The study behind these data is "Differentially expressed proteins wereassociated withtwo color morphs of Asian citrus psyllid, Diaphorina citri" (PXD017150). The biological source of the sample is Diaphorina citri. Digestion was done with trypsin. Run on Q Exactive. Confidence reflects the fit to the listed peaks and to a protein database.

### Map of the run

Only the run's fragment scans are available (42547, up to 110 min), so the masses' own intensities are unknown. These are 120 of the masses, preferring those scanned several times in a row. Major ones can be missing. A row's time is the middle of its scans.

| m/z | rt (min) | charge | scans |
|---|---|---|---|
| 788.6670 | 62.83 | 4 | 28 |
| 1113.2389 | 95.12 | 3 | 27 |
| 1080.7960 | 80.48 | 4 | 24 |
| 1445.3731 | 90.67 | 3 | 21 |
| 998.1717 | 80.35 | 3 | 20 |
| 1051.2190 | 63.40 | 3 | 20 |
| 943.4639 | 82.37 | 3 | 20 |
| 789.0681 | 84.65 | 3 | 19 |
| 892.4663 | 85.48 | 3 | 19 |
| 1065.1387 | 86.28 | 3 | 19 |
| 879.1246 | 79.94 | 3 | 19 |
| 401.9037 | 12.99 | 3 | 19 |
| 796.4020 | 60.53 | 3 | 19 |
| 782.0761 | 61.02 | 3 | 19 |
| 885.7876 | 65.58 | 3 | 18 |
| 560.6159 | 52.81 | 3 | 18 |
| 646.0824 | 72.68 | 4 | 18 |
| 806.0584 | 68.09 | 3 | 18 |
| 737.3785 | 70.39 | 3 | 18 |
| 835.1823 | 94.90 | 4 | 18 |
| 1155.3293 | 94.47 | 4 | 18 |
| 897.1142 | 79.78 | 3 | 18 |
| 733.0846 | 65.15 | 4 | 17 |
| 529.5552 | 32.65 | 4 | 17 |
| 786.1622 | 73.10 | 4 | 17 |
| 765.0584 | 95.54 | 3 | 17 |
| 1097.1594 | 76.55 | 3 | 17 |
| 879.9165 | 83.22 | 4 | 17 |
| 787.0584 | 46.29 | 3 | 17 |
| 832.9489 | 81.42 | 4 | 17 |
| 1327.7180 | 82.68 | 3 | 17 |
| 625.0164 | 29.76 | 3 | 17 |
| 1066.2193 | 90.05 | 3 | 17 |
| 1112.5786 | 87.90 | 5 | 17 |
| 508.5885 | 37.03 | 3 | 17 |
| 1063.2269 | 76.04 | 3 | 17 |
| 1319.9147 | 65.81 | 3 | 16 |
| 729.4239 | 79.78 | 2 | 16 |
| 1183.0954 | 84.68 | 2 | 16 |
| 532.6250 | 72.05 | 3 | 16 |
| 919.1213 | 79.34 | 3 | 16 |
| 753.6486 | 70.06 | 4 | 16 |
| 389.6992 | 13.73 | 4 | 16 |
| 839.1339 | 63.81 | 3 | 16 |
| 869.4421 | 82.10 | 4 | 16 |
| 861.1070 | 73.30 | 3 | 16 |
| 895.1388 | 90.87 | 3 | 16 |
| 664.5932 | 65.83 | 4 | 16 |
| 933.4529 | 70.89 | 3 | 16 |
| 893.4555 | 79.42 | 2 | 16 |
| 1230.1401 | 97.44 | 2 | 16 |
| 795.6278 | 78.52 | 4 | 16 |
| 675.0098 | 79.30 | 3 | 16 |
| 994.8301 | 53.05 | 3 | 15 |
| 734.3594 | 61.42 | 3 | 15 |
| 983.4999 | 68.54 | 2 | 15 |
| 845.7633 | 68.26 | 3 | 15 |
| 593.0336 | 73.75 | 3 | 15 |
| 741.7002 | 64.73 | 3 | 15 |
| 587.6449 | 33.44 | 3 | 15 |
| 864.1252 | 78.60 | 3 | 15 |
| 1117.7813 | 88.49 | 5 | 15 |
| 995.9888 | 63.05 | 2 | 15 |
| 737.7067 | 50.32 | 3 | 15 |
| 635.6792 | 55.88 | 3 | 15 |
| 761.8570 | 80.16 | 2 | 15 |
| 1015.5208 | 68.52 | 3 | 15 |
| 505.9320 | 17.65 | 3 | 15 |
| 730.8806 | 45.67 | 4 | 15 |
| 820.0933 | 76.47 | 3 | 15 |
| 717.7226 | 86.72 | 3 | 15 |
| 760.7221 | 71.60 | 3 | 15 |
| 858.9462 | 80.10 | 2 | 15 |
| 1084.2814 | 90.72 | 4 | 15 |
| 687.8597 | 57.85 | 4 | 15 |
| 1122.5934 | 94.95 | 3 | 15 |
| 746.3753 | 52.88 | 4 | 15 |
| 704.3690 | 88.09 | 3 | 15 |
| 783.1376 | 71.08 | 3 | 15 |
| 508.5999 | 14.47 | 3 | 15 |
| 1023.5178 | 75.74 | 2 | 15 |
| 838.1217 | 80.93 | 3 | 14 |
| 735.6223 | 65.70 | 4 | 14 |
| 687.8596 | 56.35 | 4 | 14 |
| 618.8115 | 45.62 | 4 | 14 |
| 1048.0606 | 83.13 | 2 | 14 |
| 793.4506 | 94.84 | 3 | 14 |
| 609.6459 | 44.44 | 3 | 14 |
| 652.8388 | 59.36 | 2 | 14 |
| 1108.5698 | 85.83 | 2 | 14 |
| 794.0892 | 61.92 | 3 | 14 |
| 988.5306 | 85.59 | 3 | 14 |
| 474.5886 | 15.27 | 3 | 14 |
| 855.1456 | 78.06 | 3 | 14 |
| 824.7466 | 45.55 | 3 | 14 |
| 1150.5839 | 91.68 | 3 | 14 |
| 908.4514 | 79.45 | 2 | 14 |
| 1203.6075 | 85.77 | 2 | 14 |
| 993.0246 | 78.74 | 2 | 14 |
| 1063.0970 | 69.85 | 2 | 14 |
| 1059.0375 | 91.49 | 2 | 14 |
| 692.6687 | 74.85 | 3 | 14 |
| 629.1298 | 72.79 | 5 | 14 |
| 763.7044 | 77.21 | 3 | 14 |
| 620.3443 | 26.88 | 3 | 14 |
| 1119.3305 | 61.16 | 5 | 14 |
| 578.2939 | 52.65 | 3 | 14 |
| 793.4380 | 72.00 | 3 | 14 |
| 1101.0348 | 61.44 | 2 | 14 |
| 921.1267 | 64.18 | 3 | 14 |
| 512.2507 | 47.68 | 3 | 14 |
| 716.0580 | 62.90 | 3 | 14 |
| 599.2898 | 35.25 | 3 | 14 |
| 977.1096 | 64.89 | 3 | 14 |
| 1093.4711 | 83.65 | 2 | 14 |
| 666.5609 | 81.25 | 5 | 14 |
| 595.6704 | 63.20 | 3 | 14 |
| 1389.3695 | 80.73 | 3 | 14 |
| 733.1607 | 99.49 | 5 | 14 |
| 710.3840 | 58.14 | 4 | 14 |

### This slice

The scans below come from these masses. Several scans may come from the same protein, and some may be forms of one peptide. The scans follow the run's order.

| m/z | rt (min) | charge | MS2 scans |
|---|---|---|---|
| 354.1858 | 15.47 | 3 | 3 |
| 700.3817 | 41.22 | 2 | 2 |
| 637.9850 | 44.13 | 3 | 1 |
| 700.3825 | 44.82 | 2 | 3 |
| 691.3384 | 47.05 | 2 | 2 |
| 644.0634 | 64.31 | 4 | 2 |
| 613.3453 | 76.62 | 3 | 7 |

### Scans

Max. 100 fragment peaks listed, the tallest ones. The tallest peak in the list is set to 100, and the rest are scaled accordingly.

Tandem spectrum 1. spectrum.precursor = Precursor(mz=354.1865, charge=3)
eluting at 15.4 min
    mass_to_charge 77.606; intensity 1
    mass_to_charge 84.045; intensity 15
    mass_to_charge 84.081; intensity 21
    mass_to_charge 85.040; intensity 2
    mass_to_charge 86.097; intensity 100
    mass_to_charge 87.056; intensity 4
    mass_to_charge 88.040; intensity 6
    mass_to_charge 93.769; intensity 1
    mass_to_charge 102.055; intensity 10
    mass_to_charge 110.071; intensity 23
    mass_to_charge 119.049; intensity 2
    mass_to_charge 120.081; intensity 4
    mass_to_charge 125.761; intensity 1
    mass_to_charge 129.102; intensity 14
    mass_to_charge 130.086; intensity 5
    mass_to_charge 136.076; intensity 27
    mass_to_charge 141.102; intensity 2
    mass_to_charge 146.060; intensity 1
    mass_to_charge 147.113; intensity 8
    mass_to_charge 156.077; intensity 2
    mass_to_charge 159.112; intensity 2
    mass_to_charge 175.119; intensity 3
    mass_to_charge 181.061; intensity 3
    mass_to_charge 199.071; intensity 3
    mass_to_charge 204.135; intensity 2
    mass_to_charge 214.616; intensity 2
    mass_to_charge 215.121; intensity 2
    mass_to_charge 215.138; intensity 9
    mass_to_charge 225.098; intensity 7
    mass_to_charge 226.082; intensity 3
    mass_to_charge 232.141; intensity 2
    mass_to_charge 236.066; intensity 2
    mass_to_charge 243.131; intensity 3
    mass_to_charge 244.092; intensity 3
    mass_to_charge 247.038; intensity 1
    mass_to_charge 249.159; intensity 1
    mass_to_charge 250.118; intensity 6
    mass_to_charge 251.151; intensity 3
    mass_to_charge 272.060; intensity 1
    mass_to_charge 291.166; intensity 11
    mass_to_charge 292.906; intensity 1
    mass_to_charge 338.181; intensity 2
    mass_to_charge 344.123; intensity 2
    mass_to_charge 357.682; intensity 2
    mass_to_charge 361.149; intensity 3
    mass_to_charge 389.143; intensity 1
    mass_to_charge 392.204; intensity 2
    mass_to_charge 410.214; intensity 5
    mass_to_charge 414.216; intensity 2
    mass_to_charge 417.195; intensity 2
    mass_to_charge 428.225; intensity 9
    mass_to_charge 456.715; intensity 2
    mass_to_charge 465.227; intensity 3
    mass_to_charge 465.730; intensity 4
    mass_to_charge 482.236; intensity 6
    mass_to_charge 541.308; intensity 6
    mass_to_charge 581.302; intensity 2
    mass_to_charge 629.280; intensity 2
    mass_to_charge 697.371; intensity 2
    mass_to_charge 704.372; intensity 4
Peak assignments:
- y1, 147.11
- y2, 204.14
- y3, 291.17
- y4, 428.23
- y4^2, 214.62
- y5, 541.31
- y6, 704.37
- b2, 243.13
- y1-H2O, 129.10
- y1-NH3, 130.09
- y4-H2O, 410.21
- y8-H2O^2, 465.23
- a2, 215.14
- int(HS), 225.10
- int(EN-H2O), 226.08
- int(EN), 244.09
- int(LH), 251.15
- int(LHS), 338.18
- int(YLH), 414.22
- E-H2O immonium, 84.05
- K-NH3 immonium, 84.08
- L/I immonium, 86.10
- N immonium, 87.06
- E immonium, 102.06
- H immonium, 110.07
- Y immonium, 136.08
Matches:
* LENYLHSGK, 0.99
Source protein: Cathepsin B-like cysteine proteinase 4 (LOC103508275, A0A1S3CZH9)

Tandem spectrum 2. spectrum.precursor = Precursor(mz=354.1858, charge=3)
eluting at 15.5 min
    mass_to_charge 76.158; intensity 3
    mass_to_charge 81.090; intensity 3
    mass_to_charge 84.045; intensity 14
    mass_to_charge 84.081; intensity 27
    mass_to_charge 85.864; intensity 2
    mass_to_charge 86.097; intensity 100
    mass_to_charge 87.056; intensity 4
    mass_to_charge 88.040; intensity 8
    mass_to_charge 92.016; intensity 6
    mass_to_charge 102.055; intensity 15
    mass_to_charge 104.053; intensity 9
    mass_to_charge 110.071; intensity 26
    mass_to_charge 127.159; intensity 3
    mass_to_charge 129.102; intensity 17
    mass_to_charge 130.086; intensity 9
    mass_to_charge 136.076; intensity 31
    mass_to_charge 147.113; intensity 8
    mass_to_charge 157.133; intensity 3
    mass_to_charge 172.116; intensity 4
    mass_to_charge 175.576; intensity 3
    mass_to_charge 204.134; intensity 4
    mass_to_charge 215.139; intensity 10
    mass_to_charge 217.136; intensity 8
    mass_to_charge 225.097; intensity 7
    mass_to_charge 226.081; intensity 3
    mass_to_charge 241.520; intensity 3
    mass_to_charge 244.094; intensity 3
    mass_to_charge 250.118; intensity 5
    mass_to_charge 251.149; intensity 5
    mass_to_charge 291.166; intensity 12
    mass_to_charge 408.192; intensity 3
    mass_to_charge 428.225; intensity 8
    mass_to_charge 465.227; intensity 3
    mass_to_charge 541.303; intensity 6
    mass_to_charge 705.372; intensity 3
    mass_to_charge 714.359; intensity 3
The same precursor as scan 1 and at about the same time. The peaks in common include that scan's y1, y2, y3, y4 and y5.
Peak assignments:
- y1, 147.11
- y2, 204.13
- y3, 291.17
- y4, 428.23
- y5, 541.30
- y1-H2O, 129.10
- y1-NH3, 130.09
- y8-H2O^2, 465.23
- a2, 215.14
- int(HS), 225.10
- int(EN-H2O), 226.08
- int(EN), 244.09
- int(LH), 251.15
- E-H2O immonium, 84.05
- K-NH3 immonium, 84.08
- L/I immonium, 86.10
- N immonium, 87.06
- E immonium, 102.06
- H immonium, 110.07
- Y immonium, 136.08
Matches:
* LENYLHSGK, 0.99
Source protein: Cathepsin B-like cysteine proteinase 4 (LOC103508275, A0A1S3CZH9)

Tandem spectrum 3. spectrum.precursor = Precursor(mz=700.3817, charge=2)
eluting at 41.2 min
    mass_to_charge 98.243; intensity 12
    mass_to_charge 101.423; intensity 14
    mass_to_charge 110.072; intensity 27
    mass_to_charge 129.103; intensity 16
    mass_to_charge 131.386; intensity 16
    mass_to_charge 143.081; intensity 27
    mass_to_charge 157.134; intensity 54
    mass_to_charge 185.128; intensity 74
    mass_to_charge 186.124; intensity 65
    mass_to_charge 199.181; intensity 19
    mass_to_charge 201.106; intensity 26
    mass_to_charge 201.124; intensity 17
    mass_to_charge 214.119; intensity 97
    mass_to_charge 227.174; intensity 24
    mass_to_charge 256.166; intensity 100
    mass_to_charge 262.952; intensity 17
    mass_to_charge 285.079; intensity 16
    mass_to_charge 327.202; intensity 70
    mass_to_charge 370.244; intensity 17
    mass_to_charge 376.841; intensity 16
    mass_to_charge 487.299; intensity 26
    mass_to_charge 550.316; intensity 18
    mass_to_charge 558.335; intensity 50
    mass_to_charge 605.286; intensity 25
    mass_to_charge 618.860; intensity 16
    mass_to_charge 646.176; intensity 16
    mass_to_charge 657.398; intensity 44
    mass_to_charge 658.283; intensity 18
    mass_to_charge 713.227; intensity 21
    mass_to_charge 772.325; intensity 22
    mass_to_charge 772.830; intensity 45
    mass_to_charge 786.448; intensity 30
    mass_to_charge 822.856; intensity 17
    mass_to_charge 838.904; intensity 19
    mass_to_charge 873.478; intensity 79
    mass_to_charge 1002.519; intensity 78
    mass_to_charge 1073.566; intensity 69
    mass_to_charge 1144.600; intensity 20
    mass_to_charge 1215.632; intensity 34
Peak assignments:
- y10, 1002.52
- y11, 1073.57
- y12, 1144.60
- y13, 1215.63
- b2, 185.13
- b3, 256.17
- b4, 327.20
- y1-H2O, 129.10
- a2, 157.13
- int(AAA), 214.12
Matches:
* ALAAANAELAAASQK, 0.90
Source protein: Dynein beta chain, ciliary-like (LOC103522333, A0A3Q0JGC2)

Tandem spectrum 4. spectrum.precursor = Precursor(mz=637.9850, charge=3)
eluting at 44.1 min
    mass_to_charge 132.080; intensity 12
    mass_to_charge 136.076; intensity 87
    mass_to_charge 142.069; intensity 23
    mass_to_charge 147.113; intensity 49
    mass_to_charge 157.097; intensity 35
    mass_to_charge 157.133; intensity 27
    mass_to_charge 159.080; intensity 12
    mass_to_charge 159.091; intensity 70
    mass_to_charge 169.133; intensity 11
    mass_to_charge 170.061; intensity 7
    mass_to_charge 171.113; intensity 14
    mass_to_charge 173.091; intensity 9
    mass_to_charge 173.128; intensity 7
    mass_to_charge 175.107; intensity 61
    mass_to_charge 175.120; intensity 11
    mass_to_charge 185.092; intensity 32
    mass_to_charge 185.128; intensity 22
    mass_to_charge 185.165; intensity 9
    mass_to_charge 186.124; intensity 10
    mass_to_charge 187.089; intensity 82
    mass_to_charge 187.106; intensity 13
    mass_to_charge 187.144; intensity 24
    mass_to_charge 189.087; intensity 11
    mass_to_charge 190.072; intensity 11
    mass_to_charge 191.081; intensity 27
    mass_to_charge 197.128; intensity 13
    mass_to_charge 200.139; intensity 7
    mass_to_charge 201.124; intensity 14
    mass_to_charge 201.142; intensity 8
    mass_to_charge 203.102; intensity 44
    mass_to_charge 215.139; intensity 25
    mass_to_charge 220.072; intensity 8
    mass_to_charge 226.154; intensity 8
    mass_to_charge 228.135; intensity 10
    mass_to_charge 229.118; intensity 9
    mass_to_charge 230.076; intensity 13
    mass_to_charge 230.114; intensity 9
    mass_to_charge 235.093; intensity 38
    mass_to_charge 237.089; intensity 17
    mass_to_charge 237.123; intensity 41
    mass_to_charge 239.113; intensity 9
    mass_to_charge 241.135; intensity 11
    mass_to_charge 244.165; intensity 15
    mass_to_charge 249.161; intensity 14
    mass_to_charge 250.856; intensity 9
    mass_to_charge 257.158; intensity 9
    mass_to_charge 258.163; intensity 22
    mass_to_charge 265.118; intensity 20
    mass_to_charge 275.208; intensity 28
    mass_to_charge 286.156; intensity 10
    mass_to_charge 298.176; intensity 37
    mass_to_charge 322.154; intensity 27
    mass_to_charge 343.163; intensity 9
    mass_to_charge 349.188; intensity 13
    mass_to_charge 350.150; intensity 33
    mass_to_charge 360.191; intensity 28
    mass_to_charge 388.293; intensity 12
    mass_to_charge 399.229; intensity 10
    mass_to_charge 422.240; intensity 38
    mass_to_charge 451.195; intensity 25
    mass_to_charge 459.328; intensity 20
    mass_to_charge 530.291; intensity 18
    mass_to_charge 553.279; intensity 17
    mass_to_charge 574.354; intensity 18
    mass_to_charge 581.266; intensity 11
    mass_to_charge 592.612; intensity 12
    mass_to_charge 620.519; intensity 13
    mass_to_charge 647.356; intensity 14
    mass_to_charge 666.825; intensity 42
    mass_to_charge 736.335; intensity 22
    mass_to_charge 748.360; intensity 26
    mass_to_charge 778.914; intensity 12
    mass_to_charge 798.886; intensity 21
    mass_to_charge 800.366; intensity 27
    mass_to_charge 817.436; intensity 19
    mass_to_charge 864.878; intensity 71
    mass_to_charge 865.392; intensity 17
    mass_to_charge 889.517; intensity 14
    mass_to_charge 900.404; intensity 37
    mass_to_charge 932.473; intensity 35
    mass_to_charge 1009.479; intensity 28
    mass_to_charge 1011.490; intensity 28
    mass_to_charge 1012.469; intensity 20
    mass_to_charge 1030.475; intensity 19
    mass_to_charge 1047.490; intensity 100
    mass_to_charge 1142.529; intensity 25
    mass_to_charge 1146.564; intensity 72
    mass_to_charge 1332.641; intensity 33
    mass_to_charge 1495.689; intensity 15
Peak assignments:
- y1, 147.11
- y2, 275.21
- y3, 388.29
- y4, 459.33
- y5, 574.35
- y7, 817.44
- y8, 932.47
- y9, 1047.49
- y10, 1146.56
- y11, 1332.64
- y11^2, 666.83
- y12, 1495.69
- y12^2, 748.36
- y13^2, 798.89
- b2, 203.10
- y9-NH3, 1030.48
- b2-H2O, 185.09
- b3-H2O, 298.18
- b4-H2O, 399.23
- a2, 175.11
- int(TYW), 451.20
- Y immonium, 136.08
- W immonium, 159.09
Matches:
* TTLTYWVDDNEDAIKK, 0.99
Source protein: Cathepsin B-like cysteine proteinase 4 (LOC103508275, A0A1S3CZH9)

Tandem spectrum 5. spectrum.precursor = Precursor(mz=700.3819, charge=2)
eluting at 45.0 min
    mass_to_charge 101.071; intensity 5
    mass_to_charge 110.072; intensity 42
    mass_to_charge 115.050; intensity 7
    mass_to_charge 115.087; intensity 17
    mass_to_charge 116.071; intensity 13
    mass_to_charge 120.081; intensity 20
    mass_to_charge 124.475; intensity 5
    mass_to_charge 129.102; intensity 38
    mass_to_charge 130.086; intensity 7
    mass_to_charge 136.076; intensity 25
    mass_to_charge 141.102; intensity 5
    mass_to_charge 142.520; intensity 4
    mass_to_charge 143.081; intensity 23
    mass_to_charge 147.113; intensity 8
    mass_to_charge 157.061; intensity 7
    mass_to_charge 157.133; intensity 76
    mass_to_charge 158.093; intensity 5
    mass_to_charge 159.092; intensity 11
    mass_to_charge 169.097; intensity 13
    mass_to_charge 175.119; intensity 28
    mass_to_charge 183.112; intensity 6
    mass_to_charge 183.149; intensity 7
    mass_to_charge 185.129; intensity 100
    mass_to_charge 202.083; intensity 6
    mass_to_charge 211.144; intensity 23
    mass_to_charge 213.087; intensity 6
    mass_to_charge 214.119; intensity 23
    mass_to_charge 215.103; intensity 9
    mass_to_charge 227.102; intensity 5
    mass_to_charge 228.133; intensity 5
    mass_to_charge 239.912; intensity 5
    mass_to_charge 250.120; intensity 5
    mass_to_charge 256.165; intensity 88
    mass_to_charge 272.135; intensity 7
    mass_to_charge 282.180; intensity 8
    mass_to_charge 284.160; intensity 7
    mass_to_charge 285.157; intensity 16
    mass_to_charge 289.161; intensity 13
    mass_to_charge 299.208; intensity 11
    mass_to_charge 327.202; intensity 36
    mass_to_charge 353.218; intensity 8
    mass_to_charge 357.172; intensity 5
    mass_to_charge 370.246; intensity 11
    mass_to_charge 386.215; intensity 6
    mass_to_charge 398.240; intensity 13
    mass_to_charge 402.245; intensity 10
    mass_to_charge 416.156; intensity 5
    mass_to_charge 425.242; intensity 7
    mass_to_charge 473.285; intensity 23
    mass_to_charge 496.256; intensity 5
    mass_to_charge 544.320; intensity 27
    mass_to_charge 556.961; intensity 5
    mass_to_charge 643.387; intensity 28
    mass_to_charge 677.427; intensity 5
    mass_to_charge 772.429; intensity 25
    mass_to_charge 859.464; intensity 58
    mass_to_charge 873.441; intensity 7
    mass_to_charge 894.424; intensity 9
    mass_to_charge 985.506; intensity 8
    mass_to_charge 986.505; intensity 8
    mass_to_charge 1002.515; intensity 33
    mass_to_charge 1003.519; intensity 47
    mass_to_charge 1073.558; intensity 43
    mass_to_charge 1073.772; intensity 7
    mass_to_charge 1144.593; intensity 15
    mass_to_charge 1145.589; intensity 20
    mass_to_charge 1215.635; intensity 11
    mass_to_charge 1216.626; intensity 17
The same precursor as scan 3, but 4 min later. The peaks in common include scan 3's b2, b3, b4, y10, y11, y12 and y13.
Peak assignments:
- y1, 147.11
- y10, 1002.52
- y11, 1073.56
- y12, 1144.59
- y13, 1215.64
- b2, 185.13
- b3, 256.17
- b4, 327.20
- b5, 398.24
- y1-H2O, 129.10
- y1-NH3, 130.09
- y10-NH3, 985.51
- a2, 157.13
- a4, 299.21
- a5, 370.25
- int(AAA), 214.12
- Q immonium, 101.07
- y10-NH3+i, 986.51
- y12+i, 1145.59
Matches:
* ALAAANAELAAASQK, 0.90
Source protein: Dynein beta chain, ciliary-like (LOC103522333, A0A3Q0JGC2)

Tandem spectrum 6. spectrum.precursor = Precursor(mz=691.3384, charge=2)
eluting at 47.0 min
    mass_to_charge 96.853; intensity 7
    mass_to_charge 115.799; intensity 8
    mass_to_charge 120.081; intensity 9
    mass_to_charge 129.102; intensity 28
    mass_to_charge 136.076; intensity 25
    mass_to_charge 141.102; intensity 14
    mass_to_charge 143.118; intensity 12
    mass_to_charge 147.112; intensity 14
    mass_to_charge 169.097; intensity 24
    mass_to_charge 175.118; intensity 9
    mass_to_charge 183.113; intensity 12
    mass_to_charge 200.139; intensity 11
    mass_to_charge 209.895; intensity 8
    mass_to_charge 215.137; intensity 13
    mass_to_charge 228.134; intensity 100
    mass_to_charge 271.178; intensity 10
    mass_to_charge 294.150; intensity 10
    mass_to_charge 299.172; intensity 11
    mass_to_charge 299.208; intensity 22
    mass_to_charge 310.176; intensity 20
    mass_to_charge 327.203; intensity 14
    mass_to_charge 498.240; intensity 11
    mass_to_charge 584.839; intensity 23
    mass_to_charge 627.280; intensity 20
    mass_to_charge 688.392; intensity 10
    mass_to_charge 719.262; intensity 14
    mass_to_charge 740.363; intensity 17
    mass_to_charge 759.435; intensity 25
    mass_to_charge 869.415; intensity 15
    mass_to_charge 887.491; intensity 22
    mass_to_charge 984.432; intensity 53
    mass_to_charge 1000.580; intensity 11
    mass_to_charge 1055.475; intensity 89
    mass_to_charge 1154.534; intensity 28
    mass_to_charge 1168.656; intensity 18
Peak assignments:
- y1, 147.11
- y2, 310.18
- y4, 498.24
- y5, 627.28
- y6, 740.36
- y7, 869.42
- y8, 984.43
- y9, 1055.48
- y10, 1154.53
- b3, 228.13
- b4, 327.20
- y1-H2O, 129.10
- a3, 200.14
- a4, 299.21
- Y immonium, 136.08
Matches:
* AGVVADEIEGMYK, 0.99
Source protein: Large ribosomal subunit protein uL18 (LOC103511085, A0A1S3D5P5)

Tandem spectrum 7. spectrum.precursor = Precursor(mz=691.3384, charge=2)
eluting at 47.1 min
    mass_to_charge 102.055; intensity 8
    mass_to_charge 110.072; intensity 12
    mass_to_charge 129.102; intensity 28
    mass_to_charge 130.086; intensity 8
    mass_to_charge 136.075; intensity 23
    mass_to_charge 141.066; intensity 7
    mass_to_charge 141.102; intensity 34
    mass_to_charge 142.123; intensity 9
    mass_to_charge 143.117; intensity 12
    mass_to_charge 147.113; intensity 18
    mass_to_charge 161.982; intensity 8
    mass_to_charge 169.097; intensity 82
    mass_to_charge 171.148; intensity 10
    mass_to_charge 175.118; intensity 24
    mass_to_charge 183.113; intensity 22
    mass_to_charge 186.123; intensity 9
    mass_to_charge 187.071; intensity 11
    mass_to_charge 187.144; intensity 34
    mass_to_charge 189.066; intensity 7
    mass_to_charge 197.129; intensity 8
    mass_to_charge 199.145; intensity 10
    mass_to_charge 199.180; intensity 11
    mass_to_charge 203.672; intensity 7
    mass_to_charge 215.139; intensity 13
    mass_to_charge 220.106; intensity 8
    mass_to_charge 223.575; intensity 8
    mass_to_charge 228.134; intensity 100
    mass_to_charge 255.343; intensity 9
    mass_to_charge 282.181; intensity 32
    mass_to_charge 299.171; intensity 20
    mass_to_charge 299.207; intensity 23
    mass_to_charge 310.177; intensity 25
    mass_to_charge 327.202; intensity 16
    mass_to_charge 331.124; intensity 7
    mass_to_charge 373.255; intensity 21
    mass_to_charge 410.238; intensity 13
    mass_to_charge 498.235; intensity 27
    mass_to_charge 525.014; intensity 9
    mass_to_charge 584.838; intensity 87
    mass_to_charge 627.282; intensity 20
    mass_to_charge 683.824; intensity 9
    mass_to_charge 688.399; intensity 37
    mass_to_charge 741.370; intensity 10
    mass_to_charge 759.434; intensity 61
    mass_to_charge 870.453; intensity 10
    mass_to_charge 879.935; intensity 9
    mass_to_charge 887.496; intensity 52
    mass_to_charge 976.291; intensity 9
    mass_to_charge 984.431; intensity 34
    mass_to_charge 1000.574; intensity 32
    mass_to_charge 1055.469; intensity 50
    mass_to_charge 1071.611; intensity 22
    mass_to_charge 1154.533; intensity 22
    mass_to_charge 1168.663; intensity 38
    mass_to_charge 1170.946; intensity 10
Same precursor as scan 6 and at about the same time. Recurring here: scan 6's b4, y1, y2, y4, y5, y8, y9 and y10.
Peak assignments:
- y1, 147.11
- y2, 310.18
- y4, 498.24
- y5, 627.28
- y8, 984.43
- y9, 1055.47
- y10, 1154.53
- b3, 228.13
- b4, 327.20
- y1-H2O, 129.10
- y1-NH3, 130.09
- a4, 299.21
- E immonium, 102.06
- Y immonium, 136.08
Matches:
* AGVVADEIEGMYK, 0.99
Source protein: Large ribosomal subunit protein uL18 (LOC103511085, A0A1S3D5P5)
Another precursor seems to contribute: ITPALQASIDVVR/2 at m/z 691.90, with y1 175.12, b2 215.14, y3 373.26, y6 688.40, y7 759.43, y8 887.50, y9 1000.57, y10 1071.61, y11 1168.66

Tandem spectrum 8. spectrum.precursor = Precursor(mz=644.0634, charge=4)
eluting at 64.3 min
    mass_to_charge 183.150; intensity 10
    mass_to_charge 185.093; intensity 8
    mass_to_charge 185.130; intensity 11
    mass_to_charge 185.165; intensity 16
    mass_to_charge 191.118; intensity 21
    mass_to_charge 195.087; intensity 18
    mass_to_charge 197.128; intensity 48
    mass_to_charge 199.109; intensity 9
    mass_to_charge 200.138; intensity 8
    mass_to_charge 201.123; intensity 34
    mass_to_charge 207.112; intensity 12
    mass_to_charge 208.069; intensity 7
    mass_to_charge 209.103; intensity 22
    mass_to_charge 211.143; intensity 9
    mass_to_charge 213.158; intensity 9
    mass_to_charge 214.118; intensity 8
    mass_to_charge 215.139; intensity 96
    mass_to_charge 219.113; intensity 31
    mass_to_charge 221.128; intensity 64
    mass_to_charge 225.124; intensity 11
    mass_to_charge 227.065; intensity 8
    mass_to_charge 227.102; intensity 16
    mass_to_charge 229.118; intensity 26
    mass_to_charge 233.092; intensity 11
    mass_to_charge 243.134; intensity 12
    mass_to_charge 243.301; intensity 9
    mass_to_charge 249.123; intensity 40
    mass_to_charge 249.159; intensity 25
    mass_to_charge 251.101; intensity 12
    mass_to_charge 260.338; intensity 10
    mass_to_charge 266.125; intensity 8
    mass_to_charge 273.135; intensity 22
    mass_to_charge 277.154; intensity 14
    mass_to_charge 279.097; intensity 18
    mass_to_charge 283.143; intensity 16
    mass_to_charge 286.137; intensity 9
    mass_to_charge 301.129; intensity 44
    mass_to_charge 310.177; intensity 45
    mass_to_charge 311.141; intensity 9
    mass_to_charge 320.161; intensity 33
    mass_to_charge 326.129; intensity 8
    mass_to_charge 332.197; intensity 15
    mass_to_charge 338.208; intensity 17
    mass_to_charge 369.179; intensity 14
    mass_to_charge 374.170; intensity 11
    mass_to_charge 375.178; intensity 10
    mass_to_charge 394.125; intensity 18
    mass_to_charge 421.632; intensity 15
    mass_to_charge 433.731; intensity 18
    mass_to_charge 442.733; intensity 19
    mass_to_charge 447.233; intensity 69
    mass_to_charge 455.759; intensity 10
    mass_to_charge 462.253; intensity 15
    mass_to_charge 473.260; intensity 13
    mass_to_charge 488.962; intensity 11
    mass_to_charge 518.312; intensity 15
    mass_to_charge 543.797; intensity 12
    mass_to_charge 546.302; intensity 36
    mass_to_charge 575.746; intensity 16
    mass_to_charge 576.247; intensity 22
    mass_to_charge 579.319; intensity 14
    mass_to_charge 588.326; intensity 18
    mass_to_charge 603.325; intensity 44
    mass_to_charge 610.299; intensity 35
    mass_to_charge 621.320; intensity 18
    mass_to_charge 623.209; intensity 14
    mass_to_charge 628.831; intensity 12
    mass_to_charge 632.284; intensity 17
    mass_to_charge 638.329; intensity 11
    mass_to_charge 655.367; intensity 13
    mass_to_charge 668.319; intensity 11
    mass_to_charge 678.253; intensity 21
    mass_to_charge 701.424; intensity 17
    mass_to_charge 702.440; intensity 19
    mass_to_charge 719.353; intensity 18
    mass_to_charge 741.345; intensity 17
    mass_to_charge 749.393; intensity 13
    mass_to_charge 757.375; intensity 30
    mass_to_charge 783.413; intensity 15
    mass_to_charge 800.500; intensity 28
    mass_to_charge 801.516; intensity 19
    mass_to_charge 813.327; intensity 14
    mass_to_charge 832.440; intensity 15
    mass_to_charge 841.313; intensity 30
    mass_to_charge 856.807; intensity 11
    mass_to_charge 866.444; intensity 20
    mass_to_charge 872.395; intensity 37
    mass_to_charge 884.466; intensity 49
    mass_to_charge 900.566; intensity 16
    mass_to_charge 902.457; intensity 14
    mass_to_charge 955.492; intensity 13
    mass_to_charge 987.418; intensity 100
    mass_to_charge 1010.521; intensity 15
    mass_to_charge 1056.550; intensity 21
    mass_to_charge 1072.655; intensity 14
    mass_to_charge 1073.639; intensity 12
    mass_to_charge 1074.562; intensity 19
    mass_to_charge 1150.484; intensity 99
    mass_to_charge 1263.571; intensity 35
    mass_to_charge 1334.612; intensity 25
Peak assignments:
- y2, 310.18
- y3, 447.23
- y4, 610.30
- y5, 757.38
- y6, 872.40
- y7, 987.42
- y8, 1150.48
- y8^2, 575.75
- y9, 1263.57
- y9^2, 632.28
- y10, 1334.61
- y11^2, 741.35
- b2, 243.13
- b2-H2O, 225.12
- b3-H2O, 338.21
- b5-H2O, 546.30
- b6-H2O, 603.33
- b11-H2O, 1074.56
- a2, 215.14
- int(AHG), 266.13
- int(ATF), 320.16
- int(FAL), 332.20
- int(YDD), 394.13
- y8^2+i, 576.25
Matches:
* EILAHGPTTATFALYDDFYHYK, 0.99
Source protein: Cathepsin B-like cysteine proteinase 4 (LOC103508275, A0A1S3CZH9)

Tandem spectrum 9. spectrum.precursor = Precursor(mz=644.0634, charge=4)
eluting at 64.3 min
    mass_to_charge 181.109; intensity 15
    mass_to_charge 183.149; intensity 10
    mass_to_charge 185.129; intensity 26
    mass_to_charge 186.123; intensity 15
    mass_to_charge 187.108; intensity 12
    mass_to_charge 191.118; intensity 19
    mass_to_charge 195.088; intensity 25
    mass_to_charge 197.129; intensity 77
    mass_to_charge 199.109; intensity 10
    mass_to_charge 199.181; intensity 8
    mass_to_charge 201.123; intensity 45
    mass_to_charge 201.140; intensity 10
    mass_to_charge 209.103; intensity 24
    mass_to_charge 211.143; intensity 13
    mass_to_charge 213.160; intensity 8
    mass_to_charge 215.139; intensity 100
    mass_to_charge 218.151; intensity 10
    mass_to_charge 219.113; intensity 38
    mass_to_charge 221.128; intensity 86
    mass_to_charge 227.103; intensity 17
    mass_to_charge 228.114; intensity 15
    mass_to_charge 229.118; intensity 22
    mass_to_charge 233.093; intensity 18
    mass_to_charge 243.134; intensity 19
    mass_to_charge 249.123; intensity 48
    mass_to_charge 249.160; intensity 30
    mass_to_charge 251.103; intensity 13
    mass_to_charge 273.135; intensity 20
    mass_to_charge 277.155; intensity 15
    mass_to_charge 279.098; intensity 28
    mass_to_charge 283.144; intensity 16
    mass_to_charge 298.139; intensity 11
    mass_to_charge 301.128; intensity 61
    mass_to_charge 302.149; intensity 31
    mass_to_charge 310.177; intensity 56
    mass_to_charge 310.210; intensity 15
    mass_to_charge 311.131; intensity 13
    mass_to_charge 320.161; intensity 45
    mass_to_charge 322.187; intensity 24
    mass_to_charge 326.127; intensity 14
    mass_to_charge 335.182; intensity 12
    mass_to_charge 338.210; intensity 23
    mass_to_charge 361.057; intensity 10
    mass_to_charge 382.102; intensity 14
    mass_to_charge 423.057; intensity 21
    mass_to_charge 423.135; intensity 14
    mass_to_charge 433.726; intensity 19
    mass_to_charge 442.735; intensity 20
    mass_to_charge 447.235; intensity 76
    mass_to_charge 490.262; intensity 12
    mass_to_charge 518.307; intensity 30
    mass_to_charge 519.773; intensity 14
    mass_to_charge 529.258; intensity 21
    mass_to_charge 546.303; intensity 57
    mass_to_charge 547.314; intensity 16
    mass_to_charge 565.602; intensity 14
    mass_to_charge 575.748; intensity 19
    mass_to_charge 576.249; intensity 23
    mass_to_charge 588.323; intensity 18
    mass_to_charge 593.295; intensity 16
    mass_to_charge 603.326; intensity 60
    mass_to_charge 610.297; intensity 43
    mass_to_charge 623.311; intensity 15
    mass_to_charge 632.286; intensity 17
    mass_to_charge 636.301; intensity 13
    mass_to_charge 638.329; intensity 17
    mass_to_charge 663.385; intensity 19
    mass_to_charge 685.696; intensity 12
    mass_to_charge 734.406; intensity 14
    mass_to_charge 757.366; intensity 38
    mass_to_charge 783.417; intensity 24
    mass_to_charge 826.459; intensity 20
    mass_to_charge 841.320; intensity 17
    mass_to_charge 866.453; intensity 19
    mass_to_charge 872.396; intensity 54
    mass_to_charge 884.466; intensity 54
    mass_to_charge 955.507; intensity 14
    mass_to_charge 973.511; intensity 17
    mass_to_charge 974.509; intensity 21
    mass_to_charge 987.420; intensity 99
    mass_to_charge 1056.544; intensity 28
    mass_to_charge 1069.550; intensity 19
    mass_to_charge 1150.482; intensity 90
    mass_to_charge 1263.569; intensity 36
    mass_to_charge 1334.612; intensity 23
Same precursor as scan 8 and at about the same time. Shared peaks include that scan's y5, y6, y7, y8, y8^2, y9, y9^2 and y10.
Peak assignments:
- y2, 310.18
- y3, 447.24
- y4, 610.30
- y5, 757.37
- y6, 872.40
- y7, 987.42
- y8, 1150.48
- y8^2, 575.75
- y9, 1263.57
- y9^2, 632.29
- y10, 1334.61
- b2, 243.13
- b3-H2O, 338.21
- b5-H2O, 546.30
- b6-H2O, 603.33
- b10-H2O, 973.51
- a2, 215.14
- int(ATF-H2O), 302.15
- int(ATF), 320.16
- int(LAH), 322.19
- y8^2+i, 576.25
Matches:
* EILAHGPTTATFALYDDFYHYK, 0.90
Source protein: Cathepsin B-like cysteine proteinase 4 (LOC103508275, A0A1S3CZH9)

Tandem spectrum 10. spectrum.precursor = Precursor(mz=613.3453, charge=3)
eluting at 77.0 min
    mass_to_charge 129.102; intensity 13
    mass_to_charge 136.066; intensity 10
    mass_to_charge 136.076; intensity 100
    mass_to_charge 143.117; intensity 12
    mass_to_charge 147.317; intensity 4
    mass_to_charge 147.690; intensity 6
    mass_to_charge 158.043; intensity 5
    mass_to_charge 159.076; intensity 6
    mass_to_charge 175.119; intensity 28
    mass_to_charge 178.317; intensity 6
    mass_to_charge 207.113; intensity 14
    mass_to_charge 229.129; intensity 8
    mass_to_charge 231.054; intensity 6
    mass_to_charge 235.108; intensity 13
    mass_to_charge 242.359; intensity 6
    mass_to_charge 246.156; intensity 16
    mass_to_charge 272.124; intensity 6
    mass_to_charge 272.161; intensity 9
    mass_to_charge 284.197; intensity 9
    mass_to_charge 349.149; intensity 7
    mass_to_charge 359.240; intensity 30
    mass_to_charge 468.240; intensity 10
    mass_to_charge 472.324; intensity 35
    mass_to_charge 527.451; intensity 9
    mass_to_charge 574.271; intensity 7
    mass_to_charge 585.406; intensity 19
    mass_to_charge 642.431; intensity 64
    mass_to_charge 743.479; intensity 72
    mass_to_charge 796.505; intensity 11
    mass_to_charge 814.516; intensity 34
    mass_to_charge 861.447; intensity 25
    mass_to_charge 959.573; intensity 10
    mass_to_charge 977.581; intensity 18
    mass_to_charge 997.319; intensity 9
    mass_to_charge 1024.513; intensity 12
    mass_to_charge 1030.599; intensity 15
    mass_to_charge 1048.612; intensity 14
Peak assignments:
- y1, 175.12
- y2, 246.16
- y3, 359.24
- y4, 472.32
- y5, 585.41
- y6, 642.43
- y7, 743.48
- y8, 814.52
- y9, 977.58
- y10, 1048.61
- b9, 861.45
- b10, 1024.51
- y2-NH3, 229.13
- y8-H2O, 796.51
- y9-H2O, 959.57
- y10-H2O, 1030.60
- b5-NH3, 468.24
- a2, 129.10
- int(TG), 159.08
- int(YA-CO), 207.11
- int(YA), 235.11
- int(GLT), 272.16
- int(GLL), 284.20
- int(NYA), 349.15
- Y immonium, 136.08
Matches:
* VGLTNYAAAYATGLLLAR, 0.99
Source protein: Large ribosomal subunit protein uL18 (LOC103511085, A0A1S3D5P5)

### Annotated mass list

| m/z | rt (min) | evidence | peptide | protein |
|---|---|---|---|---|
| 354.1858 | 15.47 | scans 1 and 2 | LENYLHSGK | Cathepsin B-like cysteine proteinase 4 (A0A1S3CZH9) |
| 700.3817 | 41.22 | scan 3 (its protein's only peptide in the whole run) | ALAAANAELAAASQK | Dynein beta chain, ciliary-like (A0A3Q0JGC2) (rests on one peptide) |
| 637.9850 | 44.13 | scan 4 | TTLTYWVDDNEDAIKK | Cathepsin B-like cysteine proteinase 4 (A0A1S3CZH9) |
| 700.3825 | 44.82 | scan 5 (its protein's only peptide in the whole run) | ALAAANAELAAASQK | Dynein beta chain, ciliary-like (A0A3Q0JGC2) (rests on one peptide) |
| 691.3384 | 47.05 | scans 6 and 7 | AGVVADEIEGMYK | Large ribosomal subunit protein uL18 (A0A1S3D5P5) |
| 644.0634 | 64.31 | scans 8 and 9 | EILAHGPTTATFALYDDFYHYK | Cathepsin B-like cysteine proteinase 4 (A0A1S3CZH9) |
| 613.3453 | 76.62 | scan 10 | VGLTNYAAAYATGLLLAR | Large ribosomal subunit protein uL18 (A0A1S3D5P5) |

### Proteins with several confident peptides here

- Scans 1, 2, 4, 8 and 9: 3 peptides of Cathepsin B-like cysteine proteinase 4 (LOC103508275, A0A1S3CZH9). These scans cover residues 236-273 and 285-293 of its 344 residues.
- Scans 6, 7 and 10: 2 peptides of Large ribosomal subunit protein uL18 (LOC103511085, A0A1S3D5P5). These scans cover residues 90-107 and 229-241 of its 305 residues.